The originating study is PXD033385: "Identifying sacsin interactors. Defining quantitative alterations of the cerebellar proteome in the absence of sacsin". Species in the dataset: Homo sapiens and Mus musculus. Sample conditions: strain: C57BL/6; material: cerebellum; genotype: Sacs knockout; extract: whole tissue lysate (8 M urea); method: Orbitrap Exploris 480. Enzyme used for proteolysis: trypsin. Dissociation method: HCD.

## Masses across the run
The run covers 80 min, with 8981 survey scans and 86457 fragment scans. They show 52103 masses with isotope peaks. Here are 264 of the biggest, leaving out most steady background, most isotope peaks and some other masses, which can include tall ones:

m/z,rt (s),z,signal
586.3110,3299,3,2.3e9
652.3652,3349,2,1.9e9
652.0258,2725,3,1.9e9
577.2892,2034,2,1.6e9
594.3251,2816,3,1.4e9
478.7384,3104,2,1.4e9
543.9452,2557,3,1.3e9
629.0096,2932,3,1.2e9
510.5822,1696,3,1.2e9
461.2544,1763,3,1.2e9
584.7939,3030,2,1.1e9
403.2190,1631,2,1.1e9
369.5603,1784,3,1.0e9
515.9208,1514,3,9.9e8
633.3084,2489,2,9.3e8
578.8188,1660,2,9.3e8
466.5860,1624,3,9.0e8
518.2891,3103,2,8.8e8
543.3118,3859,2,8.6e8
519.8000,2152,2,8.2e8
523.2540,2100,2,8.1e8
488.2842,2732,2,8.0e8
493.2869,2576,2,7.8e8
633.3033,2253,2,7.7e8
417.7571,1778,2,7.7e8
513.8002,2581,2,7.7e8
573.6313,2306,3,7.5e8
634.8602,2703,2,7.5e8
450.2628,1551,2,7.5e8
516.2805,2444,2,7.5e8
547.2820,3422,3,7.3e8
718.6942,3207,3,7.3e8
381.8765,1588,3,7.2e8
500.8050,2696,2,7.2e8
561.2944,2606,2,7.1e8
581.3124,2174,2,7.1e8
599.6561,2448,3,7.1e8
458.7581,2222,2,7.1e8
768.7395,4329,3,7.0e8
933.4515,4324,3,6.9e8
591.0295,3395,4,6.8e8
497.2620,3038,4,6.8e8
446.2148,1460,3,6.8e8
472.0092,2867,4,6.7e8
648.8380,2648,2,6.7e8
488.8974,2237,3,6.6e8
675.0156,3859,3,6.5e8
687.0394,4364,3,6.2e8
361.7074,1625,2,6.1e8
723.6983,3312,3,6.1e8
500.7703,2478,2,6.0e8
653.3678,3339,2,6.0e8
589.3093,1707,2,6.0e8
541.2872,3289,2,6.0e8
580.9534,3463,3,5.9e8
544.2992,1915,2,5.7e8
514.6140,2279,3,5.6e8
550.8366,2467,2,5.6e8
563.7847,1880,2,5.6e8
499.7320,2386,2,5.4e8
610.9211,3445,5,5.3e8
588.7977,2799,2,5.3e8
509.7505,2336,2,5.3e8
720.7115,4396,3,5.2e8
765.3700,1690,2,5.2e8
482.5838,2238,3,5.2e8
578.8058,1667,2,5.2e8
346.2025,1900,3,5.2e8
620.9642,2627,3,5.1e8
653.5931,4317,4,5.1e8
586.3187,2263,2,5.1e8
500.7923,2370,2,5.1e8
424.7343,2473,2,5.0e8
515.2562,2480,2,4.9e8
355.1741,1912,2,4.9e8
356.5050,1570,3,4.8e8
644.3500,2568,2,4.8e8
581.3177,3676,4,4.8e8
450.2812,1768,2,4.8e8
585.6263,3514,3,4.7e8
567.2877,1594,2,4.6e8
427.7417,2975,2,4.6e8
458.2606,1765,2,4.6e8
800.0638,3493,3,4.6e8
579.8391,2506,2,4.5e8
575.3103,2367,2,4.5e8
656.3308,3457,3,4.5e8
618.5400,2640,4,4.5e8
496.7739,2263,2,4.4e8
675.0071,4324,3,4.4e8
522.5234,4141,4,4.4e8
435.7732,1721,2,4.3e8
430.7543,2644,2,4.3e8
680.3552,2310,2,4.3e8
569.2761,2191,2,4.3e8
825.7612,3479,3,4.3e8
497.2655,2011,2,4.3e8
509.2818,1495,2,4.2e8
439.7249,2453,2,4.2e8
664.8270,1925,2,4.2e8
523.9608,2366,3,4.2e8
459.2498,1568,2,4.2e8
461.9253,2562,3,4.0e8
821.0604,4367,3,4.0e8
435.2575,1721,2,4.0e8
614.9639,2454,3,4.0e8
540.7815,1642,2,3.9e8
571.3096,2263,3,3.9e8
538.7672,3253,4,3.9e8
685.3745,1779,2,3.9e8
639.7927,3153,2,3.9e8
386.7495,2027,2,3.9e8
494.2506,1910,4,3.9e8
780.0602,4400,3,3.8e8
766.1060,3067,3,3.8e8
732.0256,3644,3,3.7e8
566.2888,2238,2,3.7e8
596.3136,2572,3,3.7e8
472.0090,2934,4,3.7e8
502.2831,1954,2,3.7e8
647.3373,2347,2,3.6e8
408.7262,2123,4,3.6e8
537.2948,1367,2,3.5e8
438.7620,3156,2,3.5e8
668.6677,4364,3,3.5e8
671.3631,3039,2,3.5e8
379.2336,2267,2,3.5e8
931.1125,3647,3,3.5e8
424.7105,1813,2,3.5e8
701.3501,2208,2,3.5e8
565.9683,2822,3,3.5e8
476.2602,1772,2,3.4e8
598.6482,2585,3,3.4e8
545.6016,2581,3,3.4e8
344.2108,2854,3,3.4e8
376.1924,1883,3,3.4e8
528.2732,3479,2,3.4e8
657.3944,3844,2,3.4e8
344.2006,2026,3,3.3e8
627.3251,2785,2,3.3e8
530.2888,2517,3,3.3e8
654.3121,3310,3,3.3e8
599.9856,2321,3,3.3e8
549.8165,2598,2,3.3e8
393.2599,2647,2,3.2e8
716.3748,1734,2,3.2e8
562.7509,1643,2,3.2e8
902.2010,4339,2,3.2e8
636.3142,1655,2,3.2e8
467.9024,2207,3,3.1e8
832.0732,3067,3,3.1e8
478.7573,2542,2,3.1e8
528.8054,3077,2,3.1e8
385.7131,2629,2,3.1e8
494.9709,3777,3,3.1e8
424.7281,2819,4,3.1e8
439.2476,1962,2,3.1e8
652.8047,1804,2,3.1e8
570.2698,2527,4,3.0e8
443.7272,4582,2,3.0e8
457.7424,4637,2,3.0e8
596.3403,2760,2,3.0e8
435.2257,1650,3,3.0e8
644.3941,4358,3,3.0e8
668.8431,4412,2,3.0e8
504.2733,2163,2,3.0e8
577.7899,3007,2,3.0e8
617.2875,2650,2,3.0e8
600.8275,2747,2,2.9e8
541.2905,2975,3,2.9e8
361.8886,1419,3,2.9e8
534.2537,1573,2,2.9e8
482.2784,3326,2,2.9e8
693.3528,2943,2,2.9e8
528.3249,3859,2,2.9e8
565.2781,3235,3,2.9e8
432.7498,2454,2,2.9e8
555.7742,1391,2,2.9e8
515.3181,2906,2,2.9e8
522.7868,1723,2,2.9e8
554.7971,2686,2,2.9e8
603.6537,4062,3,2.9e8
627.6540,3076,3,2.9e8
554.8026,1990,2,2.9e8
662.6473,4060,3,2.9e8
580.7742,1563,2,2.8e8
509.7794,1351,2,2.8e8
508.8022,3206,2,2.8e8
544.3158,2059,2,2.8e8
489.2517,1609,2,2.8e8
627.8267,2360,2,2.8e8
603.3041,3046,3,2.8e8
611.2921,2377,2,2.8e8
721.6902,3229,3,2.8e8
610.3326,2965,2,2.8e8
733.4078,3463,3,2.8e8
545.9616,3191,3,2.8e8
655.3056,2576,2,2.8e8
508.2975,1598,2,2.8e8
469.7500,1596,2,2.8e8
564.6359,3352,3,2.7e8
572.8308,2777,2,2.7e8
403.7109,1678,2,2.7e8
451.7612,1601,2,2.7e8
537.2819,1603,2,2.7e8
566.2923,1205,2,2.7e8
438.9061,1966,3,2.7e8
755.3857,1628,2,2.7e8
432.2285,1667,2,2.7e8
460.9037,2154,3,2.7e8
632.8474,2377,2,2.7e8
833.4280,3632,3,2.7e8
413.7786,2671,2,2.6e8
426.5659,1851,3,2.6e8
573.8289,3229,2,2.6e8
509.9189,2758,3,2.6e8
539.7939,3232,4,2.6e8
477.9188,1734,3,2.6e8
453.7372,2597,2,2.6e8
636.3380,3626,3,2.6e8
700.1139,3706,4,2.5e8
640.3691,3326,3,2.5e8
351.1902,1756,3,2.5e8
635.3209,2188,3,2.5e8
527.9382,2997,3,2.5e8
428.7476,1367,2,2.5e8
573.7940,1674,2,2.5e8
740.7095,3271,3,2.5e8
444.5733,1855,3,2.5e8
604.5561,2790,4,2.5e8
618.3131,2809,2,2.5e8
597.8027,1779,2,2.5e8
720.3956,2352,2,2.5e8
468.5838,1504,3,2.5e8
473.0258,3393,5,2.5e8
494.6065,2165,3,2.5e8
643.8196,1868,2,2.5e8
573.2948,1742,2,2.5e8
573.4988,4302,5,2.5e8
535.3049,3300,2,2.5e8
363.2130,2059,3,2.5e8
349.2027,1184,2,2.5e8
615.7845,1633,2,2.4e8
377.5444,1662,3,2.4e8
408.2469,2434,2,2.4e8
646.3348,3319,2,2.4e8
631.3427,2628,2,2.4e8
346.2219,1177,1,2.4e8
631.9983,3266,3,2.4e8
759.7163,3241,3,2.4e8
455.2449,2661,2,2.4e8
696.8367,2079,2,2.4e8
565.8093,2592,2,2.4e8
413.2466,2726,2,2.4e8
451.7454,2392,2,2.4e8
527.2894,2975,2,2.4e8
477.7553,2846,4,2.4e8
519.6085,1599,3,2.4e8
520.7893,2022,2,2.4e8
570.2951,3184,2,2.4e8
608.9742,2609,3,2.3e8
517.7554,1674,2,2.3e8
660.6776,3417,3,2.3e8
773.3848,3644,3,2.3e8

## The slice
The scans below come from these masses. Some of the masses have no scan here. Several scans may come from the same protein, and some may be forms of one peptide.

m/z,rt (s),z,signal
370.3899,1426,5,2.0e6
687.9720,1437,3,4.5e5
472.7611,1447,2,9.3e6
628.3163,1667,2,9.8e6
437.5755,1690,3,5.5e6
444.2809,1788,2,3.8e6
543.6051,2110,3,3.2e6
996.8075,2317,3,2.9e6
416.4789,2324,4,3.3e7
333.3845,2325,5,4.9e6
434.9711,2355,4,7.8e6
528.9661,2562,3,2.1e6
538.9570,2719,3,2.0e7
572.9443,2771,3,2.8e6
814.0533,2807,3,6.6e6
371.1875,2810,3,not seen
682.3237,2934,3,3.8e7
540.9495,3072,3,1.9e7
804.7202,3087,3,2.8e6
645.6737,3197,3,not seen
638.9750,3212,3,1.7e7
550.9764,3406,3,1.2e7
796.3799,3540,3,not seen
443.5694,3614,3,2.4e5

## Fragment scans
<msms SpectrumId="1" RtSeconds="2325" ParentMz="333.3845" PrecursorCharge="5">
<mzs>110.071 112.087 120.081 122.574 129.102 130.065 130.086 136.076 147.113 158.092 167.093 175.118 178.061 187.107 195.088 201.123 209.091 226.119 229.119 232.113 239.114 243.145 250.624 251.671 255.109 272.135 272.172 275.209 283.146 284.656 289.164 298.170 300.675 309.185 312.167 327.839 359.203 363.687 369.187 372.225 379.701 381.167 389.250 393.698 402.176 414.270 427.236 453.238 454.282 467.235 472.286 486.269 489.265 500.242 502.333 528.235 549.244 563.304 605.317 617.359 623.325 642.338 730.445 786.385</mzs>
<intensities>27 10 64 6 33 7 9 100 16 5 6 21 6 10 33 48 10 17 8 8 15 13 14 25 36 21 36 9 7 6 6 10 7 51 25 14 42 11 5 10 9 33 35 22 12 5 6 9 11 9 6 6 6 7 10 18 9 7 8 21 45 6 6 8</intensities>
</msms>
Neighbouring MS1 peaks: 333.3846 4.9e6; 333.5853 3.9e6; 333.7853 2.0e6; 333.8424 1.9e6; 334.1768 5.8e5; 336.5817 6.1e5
Sequence: DRITHYFIDLNKK, probability 99%
Protein: Phytanoyl-CoA hydroxylase-interacting protein-like (Phyhipl, Q8BGT8)
Peak identities:
136.076  Imm-Y
120.081  Imm-F
309.185  y5++
201.123  internal ID-CO
623.325  b5
255.109  b2-NH3
389.250  y3
129.102  y1-H2O
110.071  Imm-H
312.167  b5++
251.671  y4++
393.698  b6++
272.135  b2
617.359  y5
147.113  y1
239.114  internal TH
243.145  internal NK
402.176  internal THY
112.087  Imm-R-NH3
502.333  y4
372.225  y3-NH3
467.235  b7++
130.086  y1-NH3
275.209  y2
549.244  internal THYF
605.317  b5-H2O
229.119  internal ID
786.385  b6
730.445  y6
486.269  b4
Further peaks fit a co-eluting peptide: GHWFLSPR, 3+, precursor 333.84. Ions: y1 175.118, b2 195.088, y2 272.172, y3 359.203, b3 381.167, y4 472.286, b4 528.235

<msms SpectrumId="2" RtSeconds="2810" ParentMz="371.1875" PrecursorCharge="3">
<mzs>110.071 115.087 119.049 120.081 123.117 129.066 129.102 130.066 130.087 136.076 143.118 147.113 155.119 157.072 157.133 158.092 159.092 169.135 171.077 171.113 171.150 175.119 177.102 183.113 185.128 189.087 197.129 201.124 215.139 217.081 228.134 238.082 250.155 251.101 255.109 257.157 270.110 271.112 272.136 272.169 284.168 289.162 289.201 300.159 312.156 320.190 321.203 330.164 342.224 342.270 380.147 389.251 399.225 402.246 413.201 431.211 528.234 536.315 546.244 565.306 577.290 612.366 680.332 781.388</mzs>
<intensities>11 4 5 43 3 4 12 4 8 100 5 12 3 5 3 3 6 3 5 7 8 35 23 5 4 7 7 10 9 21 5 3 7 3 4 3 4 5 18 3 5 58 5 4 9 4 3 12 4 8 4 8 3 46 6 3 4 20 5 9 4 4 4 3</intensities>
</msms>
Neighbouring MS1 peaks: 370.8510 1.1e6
Sequence: TDLTDYLNR picked at isotope +1, probability 99%
Protein: Cytochrome b-c1 complex subunit 1, mitochondrial (Uqcrc1, Q9CZ13)
Peak identities:
136.076  Imm-Y
289.162  y2
402.246  y3
175.119  y1
217.081  b2
272.136  y2-NH3
330.164  b3
215.139  internal LT
312.156  b3-H2O
565.306  y4
189.087  a2
197.129  internal LT-H2O
413.201  b4-H2O
228.134  internal LN
546.244  b5
528.234  b5-H2O
380.147  internal TDY
680.332  y5
158.092  y1-NH3
781.388  y6
431.211  b4

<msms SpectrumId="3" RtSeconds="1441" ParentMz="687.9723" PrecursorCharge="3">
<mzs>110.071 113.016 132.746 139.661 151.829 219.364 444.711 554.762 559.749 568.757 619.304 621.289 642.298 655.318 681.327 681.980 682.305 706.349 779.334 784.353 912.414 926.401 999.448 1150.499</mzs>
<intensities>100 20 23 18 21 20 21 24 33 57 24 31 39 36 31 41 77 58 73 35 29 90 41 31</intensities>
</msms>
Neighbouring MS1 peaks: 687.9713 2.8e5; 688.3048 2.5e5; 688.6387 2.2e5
Sequence: RGSGEPAEQSHFMEDGTAR, probability 90%
Protein: Caskin-1 (Caskin1, Q6P9K8)
Peak identities:
110.071  Imm-H
926.401  y8
779.334  y7
568.757  b11++
999.448  b10
642.298  b12++
655.318  b7
784.353  b8
559.749  b11-H2O++
1150.499  y10
912.414  b9

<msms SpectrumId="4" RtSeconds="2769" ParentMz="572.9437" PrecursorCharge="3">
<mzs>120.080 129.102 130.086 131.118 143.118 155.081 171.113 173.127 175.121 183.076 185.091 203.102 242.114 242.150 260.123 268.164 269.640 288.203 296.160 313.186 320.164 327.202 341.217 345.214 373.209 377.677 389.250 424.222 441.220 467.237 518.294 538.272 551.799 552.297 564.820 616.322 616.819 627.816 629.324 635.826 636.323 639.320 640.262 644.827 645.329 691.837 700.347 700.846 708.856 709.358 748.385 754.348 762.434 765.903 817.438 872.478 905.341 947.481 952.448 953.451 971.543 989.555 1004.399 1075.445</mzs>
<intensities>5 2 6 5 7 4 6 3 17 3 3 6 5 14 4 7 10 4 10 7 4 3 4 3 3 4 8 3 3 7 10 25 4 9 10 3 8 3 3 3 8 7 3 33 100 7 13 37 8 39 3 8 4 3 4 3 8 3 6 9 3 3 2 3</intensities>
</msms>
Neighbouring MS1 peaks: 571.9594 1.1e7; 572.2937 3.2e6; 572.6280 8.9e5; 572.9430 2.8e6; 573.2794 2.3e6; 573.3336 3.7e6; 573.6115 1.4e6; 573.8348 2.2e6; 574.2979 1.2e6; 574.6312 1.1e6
Sequence: TTGLVGLAVC(triox)DTPHER, probability 90%
Protein: NADH dehydrogenase [ubiquinone] 1 alpha subcomplex subunit 5 (Ndufa5, Q9CPP6)
Peak identities:
538.272  y4
175.121  y1
242.150  internal GLA
269.640  y4++
754.348  y6
905.341  y7
639.320  y5
203.102  b2
242.114  b3-H2O
377.677  y6++
320.164  y5++
341.217  internal VGLA
260.123  b3
345.214  a4
185.091  b2-H2O
441.220  y3
327.202  internal GLVG
373.209  b4
1075.445  y9

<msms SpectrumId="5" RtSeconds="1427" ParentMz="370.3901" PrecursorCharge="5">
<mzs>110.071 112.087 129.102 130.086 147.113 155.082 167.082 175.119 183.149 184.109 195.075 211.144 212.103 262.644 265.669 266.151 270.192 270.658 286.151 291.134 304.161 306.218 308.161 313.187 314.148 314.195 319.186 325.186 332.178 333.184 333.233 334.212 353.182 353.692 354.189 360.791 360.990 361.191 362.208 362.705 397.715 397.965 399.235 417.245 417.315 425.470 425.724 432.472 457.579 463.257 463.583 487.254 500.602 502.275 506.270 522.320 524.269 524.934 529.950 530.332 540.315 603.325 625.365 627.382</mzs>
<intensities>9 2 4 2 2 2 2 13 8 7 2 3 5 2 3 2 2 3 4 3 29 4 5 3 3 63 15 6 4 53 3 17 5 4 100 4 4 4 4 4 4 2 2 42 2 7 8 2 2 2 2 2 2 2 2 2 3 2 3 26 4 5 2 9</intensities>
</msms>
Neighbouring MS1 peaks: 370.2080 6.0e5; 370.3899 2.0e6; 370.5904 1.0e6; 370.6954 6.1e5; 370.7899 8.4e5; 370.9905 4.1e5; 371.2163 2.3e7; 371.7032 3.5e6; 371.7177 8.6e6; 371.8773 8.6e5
Sequence: unknown

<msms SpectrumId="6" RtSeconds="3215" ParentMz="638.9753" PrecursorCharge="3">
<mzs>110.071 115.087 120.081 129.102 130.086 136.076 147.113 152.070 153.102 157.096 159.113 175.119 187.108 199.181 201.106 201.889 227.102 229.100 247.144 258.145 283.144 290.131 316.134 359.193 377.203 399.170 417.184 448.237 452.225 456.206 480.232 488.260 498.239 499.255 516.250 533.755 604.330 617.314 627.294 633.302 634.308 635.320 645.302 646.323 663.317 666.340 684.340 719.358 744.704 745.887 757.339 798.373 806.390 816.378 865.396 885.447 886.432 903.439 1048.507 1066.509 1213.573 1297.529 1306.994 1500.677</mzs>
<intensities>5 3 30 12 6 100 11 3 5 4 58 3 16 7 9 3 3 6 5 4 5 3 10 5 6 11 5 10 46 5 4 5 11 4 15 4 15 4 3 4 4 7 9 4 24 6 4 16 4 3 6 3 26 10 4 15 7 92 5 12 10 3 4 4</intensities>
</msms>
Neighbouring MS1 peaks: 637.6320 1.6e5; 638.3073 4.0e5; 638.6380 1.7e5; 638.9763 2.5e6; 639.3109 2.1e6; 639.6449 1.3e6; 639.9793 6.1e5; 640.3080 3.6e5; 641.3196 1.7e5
Sequence: SVPMSTVFYPSDGVATEK, probability 95%
Protein: Transketolase (Tkt, P40142)
Peak identities:
136.076  Imm-Y
903.439  y9
159.113  a2
452.225  y9++
120.081  Imm-F
806.390  y8
663.317  internal PMSTVF
719.358  y7
187.108  b2
516.250  internal PMSTV
604.330  y6
1066.509  y10
129.102  y1-H2O
147.113  y1
1213.573  y11
316.134  internal PMS
816.378  y15++
448.237  y4
201.106  internal PM-CO
377.203  y3
229.100  internal PM
130.086  y1-NH3
456.206  internal PSDGV
359.193  y3-H2O
1048.507  y10-H2O
247.144  internal VF
258.145  y2-H2O
157.096  internal GV
684.340  b7-H2O
533.755  y10++
633.302  p-NH3+++

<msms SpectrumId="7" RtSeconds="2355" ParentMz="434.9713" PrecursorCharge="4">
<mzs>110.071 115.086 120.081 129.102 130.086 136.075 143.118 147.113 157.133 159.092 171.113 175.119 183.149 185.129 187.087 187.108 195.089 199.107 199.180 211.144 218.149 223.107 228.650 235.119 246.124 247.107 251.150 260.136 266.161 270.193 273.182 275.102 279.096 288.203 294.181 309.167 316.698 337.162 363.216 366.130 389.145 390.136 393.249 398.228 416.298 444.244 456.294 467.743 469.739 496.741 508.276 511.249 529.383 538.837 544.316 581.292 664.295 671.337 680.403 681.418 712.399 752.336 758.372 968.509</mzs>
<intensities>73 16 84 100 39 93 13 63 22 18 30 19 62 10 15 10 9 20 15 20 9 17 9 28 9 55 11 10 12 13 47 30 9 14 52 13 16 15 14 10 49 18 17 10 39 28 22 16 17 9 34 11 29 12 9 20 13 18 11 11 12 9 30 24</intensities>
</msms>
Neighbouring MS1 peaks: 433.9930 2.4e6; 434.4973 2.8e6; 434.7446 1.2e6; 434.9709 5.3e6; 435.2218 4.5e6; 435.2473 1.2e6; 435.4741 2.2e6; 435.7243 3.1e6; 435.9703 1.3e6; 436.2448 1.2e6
Sequence: QYDPHKPISYDVFK, probability 99%
Protein: Diacylglycerol kinase gamma (Dgkg, Q91WG7)
Peak identities:
129.102  y1-H2O
136.075  Imm-Y
120.081  Imm-F
110.071  Imm-H
147.113  y1
183.149  internal PI-CO
294.181  y2
389.145  b3-H2O
130.086  y1-NH3
508.276  y4
758.372  y6
275.102  b2-NH3
444.244  y11+++
235.119  internal PH
968.509  y8
211.144  internal PI
671.337  y5
393.249  y3
363.216  internal PHK
664.295  b11-NH3++
266.161  internal HK
366.130  internal SYD
279.096  internal YD
752.336  b6-NH3

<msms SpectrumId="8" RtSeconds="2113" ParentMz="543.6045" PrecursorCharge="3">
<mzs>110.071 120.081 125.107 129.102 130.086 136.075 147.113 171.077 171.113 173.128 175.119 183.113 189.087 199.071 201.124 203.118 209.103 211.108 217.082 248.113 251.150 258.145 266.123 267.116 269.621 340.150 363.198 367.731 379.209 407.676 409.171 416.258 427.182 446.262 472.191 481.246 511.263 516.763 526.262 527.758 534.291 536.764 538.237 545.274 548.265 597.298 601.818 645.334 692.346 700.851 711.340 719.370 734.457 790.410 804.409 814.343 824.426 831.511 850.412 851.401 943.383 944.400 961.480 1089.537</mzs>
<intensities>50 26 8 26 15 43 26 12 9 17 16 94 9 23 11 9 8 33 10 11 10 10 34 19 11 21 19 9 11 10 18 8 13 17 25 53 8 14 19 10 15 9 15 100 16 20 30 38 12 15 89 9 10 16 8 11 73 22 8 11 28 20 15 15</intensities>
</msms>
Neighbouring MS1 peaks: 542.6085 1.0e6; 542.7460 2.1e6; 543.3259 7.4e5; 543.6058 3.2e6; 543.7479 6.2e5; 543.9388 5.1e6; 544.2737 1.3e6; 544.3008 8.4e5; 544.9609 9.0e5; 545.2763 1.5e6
Sequence: (pyro)-EVESIGAHLNAYSTR, probability 70%
Protein: Cytochrome b-c1 complex subunit 1, mitochondrial (Uqcrc1, Q9CZ13), if the peptide is right
Peak identities:
545.274  y10++
183.113  a2
711.340  y6
824.426  y7
481.246  y8++
110.071  Imm-H
136.075  Imm-Y
645.334  y12++
266.123  internal GAH
211.108  b2
601.818  y11++
199.071  internal ES-H2O
340.150  b3
526.262  y4
363.198  y3
409.171  b4-H2O
173.128  internal SI-CO
175.119  y1
1089.537  y10
961.480  y8
700.851  y13-H2O++
516.763  b10++
427.182  b4
171.077  internal ST-H2O
379.209  internal IGAH
201.124  internal SI
251.150  internal HL
258.145  internal SIG
217.082  internal ES
536.764  y10-NH3++
189.087  internal ST
171.113  internal IG
209.103  internal AH

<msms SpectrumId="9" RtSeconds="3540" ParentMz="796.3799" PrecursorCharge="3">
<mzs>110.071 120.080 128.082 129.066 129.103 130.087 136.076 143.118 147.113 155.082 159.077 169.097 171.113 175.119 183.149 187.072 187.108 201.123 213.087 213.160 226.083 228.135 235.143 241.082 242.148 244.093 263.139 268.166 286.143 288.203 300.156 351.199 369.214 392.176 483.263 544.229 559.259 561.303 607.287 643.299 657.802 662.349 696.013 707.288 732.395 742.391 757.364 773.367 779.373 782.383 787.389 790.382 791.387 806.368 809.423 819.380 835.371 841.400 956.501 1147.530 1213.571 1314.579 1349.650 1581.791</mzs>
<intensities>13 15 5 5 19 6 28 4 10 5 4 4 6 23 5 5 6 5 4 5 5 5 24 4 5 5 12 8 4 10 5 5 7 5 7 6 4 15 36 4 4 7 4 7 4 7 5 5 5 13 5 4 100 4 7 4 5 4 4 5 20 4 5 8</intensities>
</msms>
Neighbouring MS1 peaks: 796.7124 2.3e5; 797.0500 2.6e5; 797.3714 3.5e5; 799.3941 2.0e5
Sequence: VYEEDAVPGLTPC(triox)RFTGSEIR, probability 85%
Protein: Cytochrome b-c1 complex subunit 1, mitochondrial (Uqcrc1, Q9CZ13)
Peak identities:
791.387  y14++
607.287  y10++
136.076  Imm-Y
235.143  a2
175.119  y1
1213.571  y10
561.303  y5
120.080  Imm-F
782.383  y14-H2O++
263.139  b2
288.203  y2
1581.791  y14
268.166  internal AVP
369.214  internal PGLT
707.288  b6
662.349  y6
809.423  y7
483.263  y8++
171.113  internal AV
392.176  b3
187.072  internal DA
155.082  internal PG
806.368  b7
790.382  p-H2O+++
657.802  y11++
159.077  internal TG
143.118  internal AV-CO
286.143  internal DAV

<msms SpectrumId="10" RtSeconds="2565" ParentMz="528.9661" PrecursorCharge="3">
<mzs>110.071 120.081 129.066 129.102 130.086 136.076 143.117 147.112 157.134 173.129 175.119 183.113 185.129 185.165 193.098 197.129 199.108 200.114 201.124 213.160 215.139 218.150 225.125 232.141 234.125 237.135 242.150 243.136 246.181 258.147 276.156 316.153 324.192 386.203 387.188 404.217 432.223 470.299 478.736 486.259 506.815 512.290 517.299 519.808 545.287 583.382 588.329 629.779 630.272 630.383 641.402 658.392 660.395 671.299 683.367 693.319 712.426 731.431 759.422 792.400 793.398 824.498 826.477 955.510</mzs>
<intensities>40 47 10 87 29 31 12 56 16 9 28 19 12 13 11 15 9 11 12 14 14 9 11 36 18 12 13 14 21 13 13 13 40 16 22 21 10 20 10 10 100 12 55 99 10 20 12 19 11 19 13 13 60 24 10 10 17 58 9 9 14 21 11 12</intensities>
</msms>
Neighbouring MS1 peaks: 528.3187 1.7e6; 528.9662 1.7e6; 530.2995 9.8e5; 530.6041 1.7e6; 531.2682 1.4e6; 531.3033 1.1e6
Sequence: KVEILENEIIQEK, probability 99%
Protein: Girdin (Ccdc88a, Q5SNZ0)
Peak identities:
129.102  y1-H2O
147.112  y1
517.299  y4
130.086  y1-NH3
387.188  y3-NH3
404.217  y3
470.299  b4
583.382  b5
630.383  y5
712.426  b6
386.203  y3-H2O
258.147  y2-H2O
276.156  y2
955.510  b8
759.422  y6

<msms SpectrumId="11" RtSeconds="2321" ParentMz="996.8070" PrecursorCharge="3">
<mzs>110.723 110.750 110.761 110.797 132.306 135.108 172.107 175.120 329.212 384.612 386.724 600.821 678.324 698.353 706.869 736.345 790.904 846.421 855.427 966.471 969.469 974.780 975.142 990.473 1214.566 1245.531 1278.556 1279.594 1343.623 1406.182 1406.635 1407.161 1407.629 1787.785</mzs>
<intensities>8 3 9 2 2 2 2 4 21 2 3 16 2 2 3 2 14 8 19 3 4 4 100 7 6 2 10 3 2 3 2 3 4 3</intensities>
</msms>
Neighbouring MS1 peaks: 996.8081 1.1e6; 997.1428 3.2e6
Sequence: RSSSAM(ox)ASANLADEPAPDVEAEDGRLGVR picked at isotope +1, probability 90%
Protein: Caskin-1 (Caskin1, Q6P9K8)
Peak identities:
975.142  p-CH4SO+++
329.212  y6++
855.427  y16++
600.821  y11++
790.904  y15++
1278.556  b13
846.421  y16-H2O++
990.473  p-H2O+++
1407.629  b14
175.120  y1
1787.785  b18
1407.161  b28++
706.869  y13++
386.724  y7++
1343.623  b14-CH4SO
698.353  y13-NH3++

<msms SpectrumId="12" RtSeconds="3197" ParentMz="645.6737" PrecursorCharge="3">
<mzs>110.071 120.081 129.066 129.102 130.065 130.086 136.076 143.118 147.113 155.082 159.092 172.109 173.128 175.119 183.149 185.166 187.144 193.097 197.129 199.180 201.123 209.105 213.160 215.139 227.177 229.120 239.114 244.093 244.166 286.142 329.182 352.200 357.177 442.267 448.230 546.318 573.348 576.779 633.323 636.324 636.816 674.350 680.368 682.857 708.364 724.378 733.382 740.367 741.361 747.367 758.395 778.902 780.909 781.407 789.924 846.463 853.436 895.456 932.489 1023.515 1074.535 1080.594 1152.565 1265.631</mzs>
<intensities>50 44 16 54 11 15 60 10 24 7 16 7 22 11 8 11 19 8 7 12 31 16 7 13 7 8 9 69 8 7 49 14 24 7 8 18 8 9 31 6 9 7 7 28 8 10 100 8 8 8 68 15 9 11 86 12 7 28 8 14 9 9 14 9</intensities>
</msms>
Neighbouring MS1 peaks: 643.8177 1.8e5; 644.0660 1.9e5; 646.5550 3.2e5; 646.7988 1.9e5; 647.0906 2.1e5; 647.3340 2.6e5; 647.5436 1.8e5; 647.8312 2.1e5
Sequence: AGDIITVLEQHPDGRWK, probability 99%
Protein: Caskin-1 (Caskin1, Q6P9K8)
Peak identities:
733.382  y12++
789.924  y13++
244.093  b3
758.395  y6
129.102  y1-H2O
110.071  Imm-H
329.182  a4
633.323  y10++
201.123  internal TV
682.857  y11++
895.456  y7
357.177  b4
147.113  y1
173.128  internal TV-CO
187.144  internal IT-CO
546.318  y4
159.092  Imm-W
129.066  b2
130.086  y1-NH3
1023.515  y8
1152.565  y9
215.139  internal IT
846.463  y14++
199.180  internal II-CO
781.407  y13-NH3++
185.166  internal VL-CO
724.378  y12-H2O++
576.779  y9++
1265.631  y10
448.230  y7++
932.489  y16++
229.120  internal DI
741.361  y6-NH3
227.177  internal II
674.350  y11-NH3++
213.160  internal VL
286.142  internal GDI
197.129  internal IT-H2O

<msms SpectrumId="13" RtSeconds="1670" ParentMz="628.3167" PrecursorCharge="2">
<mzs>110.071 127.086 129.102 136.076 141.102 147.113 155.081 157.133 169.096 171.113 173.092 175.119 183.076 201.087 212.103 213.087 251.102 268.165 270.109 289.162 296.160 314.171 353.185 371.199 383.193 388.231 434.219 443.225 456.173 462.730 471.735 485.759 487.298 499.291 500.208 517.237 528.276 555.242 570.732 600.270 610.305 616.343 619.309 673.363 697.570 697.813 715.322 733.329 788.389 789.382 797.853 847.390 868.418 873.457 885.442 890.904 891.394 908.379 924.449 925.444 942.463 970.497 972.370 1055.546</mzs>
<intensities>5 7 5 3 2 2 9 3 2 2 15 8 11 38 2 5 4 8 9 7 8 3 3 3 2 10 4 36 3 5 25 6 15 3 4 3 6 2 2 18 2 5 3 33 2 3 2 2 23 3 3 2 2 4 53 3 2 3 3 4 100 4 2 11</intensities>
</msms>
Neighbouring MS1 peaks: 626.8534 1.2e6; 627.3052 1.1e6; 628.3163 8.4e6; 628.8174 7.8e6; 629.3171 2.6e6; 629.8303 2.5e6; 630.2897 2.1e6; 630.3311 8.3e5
Sequence: EAIGPDGEVVNR, probability 99%
Protein: Caskin-1 (Caskin1, Q6P9K8)
Peak identities:
942.463  y9
885.442  y8
201.087  b2
443.225  y8++
673.363  y6
471.735  y9++
788.389  y7
173.092  a2
487.298  y4
1055.546  y10
183.076  b2-H2O
388.231  y3
155.081  internal GP
270.109  internal GPD
296.160  b3-H2O
175.119  y1
268.165  internal IGP
127.086  internal GP-CO
289.162  y2
528.276  y10++
616.343  y5
213.087  internal PD
462.730  y9-H2O++
925.444  y9-NH3
434.219  y8-H2O++
314.171  b3
924.449  y9-H2O
619.309  p-H2O++
353.185  b4-H2O
171.113  internal IG
383.193  internal IGPD

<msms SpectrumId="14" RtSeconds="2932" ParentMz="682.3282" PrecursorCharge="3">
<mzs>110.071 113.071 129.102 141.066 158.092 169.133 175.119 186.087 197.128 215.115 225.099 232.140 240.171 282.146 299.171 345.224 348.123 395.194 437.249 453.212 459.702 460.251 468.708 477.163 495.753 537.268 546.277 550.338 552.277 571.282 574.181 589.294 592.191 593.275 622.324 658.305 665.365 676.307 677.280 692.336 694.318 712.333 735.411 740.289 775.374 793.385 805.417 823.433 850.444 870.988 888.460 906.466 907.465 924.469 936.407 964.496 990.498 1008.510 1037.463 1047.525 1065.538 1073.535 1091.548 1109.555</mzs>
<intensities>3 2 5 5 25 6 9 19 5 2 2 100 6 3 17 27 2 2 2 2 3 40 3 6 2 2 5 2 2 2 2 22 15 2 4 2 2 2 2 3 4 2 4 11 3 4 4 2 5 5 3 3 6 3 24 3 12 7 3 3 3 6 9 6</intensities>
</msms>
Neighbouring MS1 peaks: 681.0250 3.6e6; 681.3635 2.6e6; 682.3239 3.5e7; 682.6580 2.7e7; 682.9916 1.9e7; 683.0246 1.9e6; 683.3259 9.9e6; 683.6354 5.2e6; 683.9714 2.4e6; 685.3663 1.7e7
Sequence: NALVSHLDGTTPVC(triox)EDIGR, probability 90%
Protein: Cytochrome b-c1 complex subunit 1, mitochondrial (Uqcrc1, Q9CZ13)
Peak identities:
232.140  y2
460.251  y4
345.224  y3
158.092  a2
936.407  y8
589.294  y5
186.087  b2
299.171  b3
592.191  internal PVC(triox)ED
990.498  b10-H2O
740.289  y6
1091.548  b11-H2O
175.119  y1
1008.510  b10
1109.555  b11
169.133  internal PV-CO
907.465  b9
477.163  internal PVC(triox)E
197.128  internal PV
850.444  b8
546.277  b11-H2O++
735.411  b7
622.324  b6
459.702  y8-H2O++
282.146  b3-NH3
1037.463  y9
110.071  Imm-H
468.708  y8++
348.123  internal PVC(triox)
453.212  internal SHLD
225.099  internal SH
571.282  y5-H2O
215.115  y2-NH3
495.753  b10-H2O++
437.249  internal LVSH

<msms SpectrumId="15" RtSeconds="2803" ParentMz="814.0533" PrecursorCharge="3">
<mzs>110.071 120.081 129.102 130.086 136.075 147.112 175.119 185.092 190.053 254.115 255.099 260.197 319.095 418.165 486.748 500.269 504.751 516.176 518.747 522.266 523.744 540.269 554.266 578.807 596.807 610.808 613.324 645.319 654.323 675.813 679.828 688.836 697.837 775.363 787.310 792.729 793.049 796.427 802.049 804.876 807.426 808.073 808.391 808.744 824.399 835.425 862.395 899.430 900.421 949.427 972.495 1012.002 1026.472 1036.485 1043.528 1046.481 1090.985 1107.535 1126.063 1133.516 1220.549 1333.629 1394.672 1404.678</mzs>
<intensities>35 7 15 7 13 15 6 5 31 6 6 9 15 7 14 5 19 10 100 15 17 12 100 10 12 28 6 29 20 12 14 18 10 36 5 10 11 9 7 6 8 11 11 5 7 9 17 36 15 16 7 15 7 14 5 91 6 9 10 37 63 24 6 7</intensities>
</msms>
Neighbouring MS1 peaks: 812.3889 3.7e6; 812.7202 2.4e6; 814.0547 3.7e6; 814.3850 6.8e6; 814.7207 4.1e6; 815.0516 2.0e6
Sequence: (ac)-M(ox)EVPRLDHALSSPSSPC(cam)EEIK, probability 99%
Protein: Phytanoyl-CoA hydroxylase-interacting protein-like (Phyhipl, Q8BGT8)
Peak identities:
518.747  b8++
554.266  b9++
1046.481  y9
1220.549  y11
1133.516  y10
899.430  b7
775.363  y6
110.071  Imm-H
190.053  b1
645.319  b11-H2O++
610.808  b10++
1333.629  y12
654.323  b11++
688.836  b12-H2O++
523.744  y9++
862.395  y7
949.427  y8
129.102  y1-H2O
319.095  b2
147.112  y1
1012.002  y18++
1036.485  b8
697.837  b12++
516.176  internal PC(cam)EE
1126.063  y20++
835.425  b7-CH4SO
1107.535  b9
260.197  y2
824.399  b15-H2O++
972.495  b8-CH4SO
130.086  y1-NH3
1026.472  b18++
1404.678  y13
418.165  b3
1090.985  b19++
1394.672  b12
255.099  b2-CH4SO
1043.528  b9-CH4SO
185.092  internal SP
500.269  y4-H2O

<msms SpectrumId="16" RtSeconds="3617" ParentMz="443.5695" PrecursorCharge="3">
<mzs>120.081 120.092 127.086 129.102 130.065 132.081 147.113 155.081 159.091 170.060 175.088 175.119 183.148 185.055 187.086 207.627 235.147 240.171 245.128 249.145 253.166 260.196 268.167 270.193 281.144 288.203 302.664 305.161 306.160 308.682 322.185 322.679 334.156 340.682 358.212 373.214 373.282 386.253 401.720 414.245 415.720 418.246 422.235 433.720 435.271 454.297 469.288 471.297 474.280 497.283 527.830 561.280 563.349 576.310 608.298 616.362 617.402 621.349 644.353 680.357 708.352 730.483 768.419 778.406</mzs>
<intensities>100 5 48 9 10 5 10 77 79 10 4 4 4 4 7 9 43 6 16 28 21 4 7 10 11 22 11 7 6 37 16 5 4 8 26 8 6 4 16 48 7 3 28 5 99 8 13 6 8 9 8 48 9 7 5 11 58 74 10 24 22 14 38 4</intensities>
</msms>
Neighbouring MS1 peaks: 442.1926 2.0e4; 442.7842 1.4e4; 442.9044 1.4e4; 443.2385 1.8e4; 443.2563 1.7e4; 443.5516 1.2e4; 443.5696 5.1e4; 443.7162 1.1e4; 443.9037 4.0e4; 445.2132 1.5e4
Sequence: IRSGM(ox)FWLRF, probability 99%
Protein: Cytochrome b-c1 complex subunit 1, mitochondrial (Uqcrc1, Q9CZ13)
Peak identities:
120.081  Imm-F
435.271  y3
159.091  Imm-W
621.349  y4
561.280  b5
414.245  b4
127.086  b2-NH3++
768.419  y5
422.235  p-CH4SO+++
680.357  a6
708.352  b6
253.166  b2-NH3
322.185  y2
302.664  y4-NH3++
281.144  b5++
270.193  b2
644.353  b6-CH4SO
497.283  b5-CH4SO
207.627  b4++
305.161  y2-NH3
576.310  y9-CH4SO++
306.160  internal FW-CO
608.298  y9++
334.156  internal FW
386.253  a4
418.246  y3-NH3

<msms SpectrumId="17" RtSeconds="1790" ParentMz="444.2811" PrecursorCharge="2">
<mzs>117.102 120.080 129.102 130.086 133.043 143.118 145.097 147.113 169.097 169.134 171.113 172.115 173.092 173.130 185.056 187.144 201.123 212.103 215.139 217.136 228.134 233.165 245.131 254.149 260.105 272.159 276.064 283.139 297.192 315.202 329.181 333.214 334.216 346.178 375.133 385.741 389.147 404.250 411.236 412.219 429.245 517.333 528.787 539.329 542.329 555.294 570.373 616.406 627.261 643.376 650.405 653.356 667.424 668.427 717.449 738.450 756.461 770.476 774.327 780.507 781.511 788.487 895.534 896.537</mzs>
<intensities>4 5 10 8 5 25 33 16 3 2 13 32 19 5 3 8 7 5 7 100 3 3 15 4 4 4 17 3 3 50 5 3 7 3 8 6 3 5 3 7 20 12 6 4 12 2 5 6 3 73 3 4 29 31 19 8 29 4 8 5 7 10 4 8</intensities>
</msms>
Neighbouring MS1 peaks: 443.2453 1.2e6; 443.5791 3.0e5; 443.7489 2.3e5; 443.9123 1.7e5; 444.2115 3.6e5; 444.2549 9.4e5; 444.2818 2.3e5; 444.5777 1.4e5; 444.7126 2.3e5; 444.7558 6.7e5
Sequence: VATVLASVK, probability 99%
Protein: Caskin-1 (Caskin1, Q6P9K8)
Peak identities:
315.202  y3-H2O
143.118  a2
717.449  y7
147.113  y1
171.113  b2
517.333  y5
788.487  y8
129.102  y1-H2O
130.086  y1-NH3
385.741  y8-H2O++
616.406  y6
404.250  y4
770.476  y8-H2O
272.159  b3
254.149  b3-H2O
333.214  y3
Further peaks fit a co-eluting peptide: MLTINPAK, 2+, precursor 444.26. Ions: b2 245.131, b3 346.178, y4 429.245, y5 542.329, y6 643.376, y7 756.461

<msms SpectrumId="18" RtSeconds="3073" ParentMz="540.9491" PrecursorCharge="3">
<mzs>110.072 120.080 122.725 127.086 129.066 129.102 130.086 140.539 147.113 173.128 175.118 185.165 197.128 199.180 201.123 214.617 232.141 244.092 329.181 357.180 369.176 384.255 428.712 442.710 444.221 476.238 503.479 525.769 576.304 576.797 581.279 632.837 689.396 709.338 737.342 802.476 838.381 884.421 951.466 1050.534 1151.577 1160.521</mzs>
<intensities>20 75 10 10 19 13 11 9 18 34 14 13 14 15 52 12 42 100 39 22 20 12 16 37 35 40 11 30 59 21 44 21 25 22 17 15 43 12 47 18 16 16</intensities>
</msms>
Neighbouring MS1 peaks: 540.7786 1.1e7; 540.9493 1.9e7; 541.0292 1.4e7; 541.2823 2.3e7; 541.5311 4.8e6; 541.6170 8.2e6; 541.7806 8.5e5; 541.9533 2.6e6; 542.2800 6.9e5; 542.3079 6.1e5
Compared with scan 12, this peptide measures about 314.17 Da lighter. Shared peaks include that scan's b2, b3 and b4. Shifted by that mass: scan 12's y4 to 232.141 (y2 here), y6 to 444.221 (y4 here), y7 to 581.279 (y5 here), y8 to 709.338 (y6 here), y9 to 838.381 (y7 here).
Sequence: AGDIITVLEQHPDGR, probability 99%
Protein: Caskin-1 (Caskin1, Q6P9K8)
Peak identities:
244.092  b3
201.123  internal TV
951.466  y8
581.279  y5
838.381  y7
232.141  y2
476.238  y8++
329.181  a4
444.221  y4
173.128  internal TV-CO
525.769  y9++
357.180  b4
709.338  y6
632.837  y11++
110.072  Imm-H
129.066  b2
1050.534  y9
1151.577  y10
175.118  y1
Further peaks fit a co-eluting peptide: RHQSGGNFFEPTLLSNVTR, 4+, precursor 540.78. Ions: y6 689.396, b7 737.342, y7 802.476, b10 1160.521

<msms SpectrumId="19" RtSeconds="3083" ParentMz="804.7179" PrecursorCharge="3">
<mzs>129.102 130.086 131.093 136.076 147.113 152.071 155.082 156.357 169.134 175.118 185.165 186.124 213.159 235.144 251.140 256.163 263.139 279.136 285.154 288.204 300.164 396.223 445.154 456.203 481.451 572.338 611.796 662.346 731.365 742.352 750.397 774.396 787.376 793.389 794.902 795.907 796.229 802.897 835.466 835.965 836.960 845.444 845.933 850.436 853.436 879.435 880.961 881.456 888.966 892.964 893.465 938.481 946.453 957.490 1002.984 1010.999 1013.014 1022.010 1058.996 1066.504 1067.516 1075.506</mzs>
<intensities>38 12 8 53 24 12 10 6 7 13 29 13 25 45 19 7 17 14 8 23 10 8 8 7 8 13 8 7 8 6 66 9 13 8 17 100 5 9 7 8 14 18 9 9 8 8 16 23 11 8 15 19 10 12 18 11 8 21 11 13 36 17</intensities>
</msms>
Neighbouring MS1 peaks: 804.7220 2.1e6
Sequence: no confident match

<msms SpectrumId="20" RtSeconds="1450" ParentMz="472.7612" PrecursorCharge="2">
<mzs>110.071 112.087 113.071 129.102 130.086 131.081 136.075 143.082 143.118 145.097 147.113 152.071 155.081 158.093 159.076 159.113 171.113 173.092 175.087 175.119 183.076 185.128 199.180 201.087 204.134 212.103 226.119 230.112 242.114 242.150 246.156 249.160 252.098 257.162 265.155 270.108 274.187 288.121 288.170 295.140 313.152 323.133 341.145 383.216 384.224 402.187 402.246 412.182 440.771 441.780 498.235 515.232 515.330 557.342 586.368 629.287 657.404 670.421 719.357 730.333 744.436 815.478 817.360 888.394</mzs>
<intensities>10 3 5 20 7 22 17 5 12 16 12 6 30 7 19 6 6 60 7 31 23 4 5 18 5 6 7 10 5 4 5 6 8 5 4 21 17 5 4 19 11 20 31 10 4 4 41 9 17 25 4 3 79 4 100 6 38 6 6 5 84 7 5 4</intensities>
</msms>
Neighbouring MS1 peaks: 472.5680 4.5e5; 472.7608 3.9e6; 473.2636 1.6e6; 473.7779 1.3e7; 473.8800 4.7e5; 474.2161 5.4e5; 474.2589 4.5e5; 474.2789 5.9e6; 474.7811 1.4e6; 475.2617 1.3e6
Sequence: EASAALQVR, probability 99%
Protein: Caskin-1 (Caskin1, Q6P9K8)
Peak identities:
586.368  y5
744.436  y7
515.330  y4
173.092  a2
402.246  y3
657.404  y6
341.145  b4-H2O
175.119  y1
183.076  b2-H2O
131.081  internal AS-CO
270.108  b3-H2O
159.076  internal AS
201.087  b2
274.187  y2
230.112  internal ASA
412.182  b5-H2O
815.478  y8
158.093  y1-NH3
212.103  internal ASA-H2O
257.162  y2-NH3
143.082  internal AA
288.121  b3
242.150  internal LQ
185.128  internal AL
384.224  internal AALQ
112.087  Imm-R-NH3

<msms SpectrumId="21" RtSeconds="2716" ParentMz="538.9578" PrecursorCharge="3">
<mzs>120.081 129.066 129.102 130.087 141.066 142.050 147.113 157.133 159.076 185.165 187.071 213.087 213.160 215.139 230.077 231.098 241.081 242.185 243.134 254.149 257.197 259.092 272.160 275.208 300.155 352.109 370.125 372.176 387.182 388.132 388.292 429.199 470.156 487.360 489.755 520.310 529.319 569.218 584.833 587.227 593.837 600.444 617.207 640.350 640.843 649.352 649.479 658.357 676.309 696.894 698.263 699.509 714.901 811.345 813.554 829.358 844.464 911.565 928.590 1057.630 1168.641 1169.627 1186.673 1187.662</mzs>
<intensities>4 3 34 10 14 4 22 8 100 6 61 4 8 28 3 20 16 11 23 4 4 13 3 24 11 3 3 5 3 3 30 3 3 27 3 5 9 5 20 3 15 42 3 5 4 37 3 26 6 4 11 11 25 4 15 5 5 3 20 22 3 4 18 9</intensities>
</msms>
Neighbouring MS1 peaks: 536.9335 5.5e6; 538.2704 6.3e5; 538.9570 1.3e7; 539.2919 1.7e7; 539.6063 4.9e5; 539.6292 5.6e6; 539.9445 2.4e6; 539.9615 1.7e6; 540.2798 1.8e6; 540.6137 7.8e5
Sequence: ADLEEVVKVC(cam)PSLR, probability 70%
Protein: Tetratricopeptide repeat protein 22 (Ttc22, Q8C159), if the peptide is right
Peak identities:
159.076  a2
187.071  b2
649.352  y11-H2O++
215.139  internal LE-CO
658.357  y11++
714.901  y12++
243.134  internal LE
1057.630  y9
584.833  y10-H2O++
231.098  internal EE-CO
1186.673  y10
241.081  internal EE-H2O
593.837  y10++
259.092  internal EE
300.155  b3
529.319  y9++
520.310  y9-H2O++
372.176  internal LEE
1169.627  y10-NH3
272.160  a3
1168.641  y10-H2O
429.199  b4

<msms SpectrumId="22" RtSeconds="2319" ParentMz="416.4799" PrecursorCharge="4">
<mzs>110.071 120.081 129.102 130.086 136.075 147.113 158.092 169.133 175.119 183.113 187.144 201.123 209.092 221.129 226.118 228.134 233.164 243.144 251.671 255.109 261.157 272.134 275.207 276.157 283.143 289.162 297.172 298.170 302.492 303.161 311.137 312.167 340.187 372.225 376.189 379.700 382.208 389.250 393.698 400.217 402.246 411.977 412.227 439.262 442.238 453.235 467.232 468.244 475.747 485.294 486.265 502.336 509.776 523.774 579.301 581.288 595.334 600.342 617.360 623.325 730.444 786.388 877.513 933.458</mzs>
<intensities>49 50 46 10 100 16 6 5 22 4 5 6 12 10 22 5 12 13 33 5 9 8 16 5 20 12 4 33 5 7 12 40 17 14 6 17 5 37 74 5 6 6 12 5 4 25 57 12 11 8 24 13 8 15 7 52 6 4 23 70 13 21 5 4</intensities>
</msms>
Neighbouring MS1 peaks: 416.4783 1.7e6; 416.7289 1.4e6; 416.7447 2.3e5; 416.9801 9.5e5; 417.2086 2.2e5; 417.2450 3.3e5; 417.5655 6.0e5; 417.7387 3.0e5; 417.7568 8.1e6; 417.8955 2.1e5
Same neutral mass as scan 1, in a different charge state and at about the same time. The peaks in common include that scan's b7++, y1, y2, y3, y4, y4++, y5 and y6.
Sequence: DRITHYFIDLNKK, probability 99%
Protein: Phytanoyl-CoA hydroxylase-interacting protein-like (Phyhipl, Q8BGT8)
Peak identities:
136.075  Imm-Y
393.698  b6++
623.325  b5
467.232  b7++
581.288  b9++
120.081  Imm-F
110.071  Imm-H
129.102  y1-H2O
312.167  b5++
389.250  y3
251.671  y4++
486.265  b4
617.360  y5
786.388  b6
283.143  internal YF-CO
275.207  y2
147.113  y1
523.774  b8++
372.225  y3-NH3
243.144  internal NK
730.444  y6
502.336  y4
233.164  internal FI-CO
311.137  internal YF
412.227  p-NH3++++
130.086  y1-NH3
261.157  internal FI
272.134  b2
303.161  b5-H2O++
411.977  p-H2O++++
376.189  internal FID
595.334  a5
439.262  y7++
877.513  y7
228.134  internal LN
255.109  b2-NH3
933.458  b7

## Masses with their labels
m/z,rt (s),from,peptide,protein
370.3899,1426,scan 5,unknown,-
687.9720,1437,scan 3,RGSGEPAEQSHFMEDGTAR,Caskin1
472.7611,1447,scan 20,EASAALQVR,Caskin1
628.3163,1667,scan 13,EAIGPDGEVVNR,Caskin1
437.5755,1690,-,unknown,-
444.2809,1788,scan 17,VATVLASVK,Caskin1
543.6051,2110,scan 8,(pyro)-EVESIGAHLNAYSTR (uncertain),"Uqcrc1, if the peptide is right"
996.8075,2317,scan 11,RSSSAM(ox)ASANLADEPAPDVEAEDGRLGVR picked at isotope +1,Caskin1
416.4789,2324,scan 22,DRITHYFIDLNKK,Phyhipl
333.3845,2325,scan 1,DRITHYFIDLNKK,Phyhipl
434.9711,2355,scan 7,QYDPHKPISYDVFK,Dgkg
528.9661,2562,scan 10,KVEILENEIIQEK,Ccdc88a
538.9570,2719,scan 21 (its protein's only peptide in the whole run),ADLEEVVKVC(cam)PSLR (uncertain),"Ttc22, if the peptide is right (rests on one peptide)"
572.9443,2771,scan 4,TTGLVGLAVC(triox)DTPHER,Ndufa5
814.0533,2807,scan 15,(ac)-M(ox)EVPRLDHALSSPSSPC(cam)EEIK,Phyhipl
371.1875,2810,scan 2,TDLTDYLNR picked at isotope +1,Uqcrc1
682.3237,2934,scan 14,NALVSHLDGTTPVC(triox)EDIGR,Uqcrc1
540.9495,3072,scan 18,AGDIITVLEQHPDGR,Caskin1
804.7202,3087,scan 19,unknown,-
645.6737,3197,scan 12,AGDIITVLEQHPDGRWK,Caskin1
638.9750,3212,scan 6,SVPMSTVFYPSDGVATEK,Tkt
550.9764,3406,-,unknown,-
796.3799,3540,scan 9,VYEEDAVPGLTPC(triox)RFTGSEIR,Uqcrc1
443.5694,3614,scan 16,IRSGM(ox)FWLRF,Uqcrc1

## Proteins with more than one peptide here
- Scans 1, 15 and 22: 2 peptides of Phytanoyl-CoA hydroxylase-interacting protein-like (Phyhipl, Q8BGT8). These scans cover residues 1-21 and 77-89 of its 375 residues.
- Scans 2, 9, 14 and 16: 4 peptides of Cytochrome b-c1 complex subunit 1, mitochondrial (Uqcrc1, Q9CZ13). These scans cover residues 214-222, 256-276, 397-415 and 471-480 of its 480 residues. Scan 8 may belong here too.
- Scans 3, 11, 12, 13, 17, 18 and 20: 7 peptides of Caskin-1 (Caskin1, Q6P9K8). These scans cover residues 279-287, 305-321, 954-982, 1042-1050, 1053-1064 and 1081-1099 of its 1431 residues.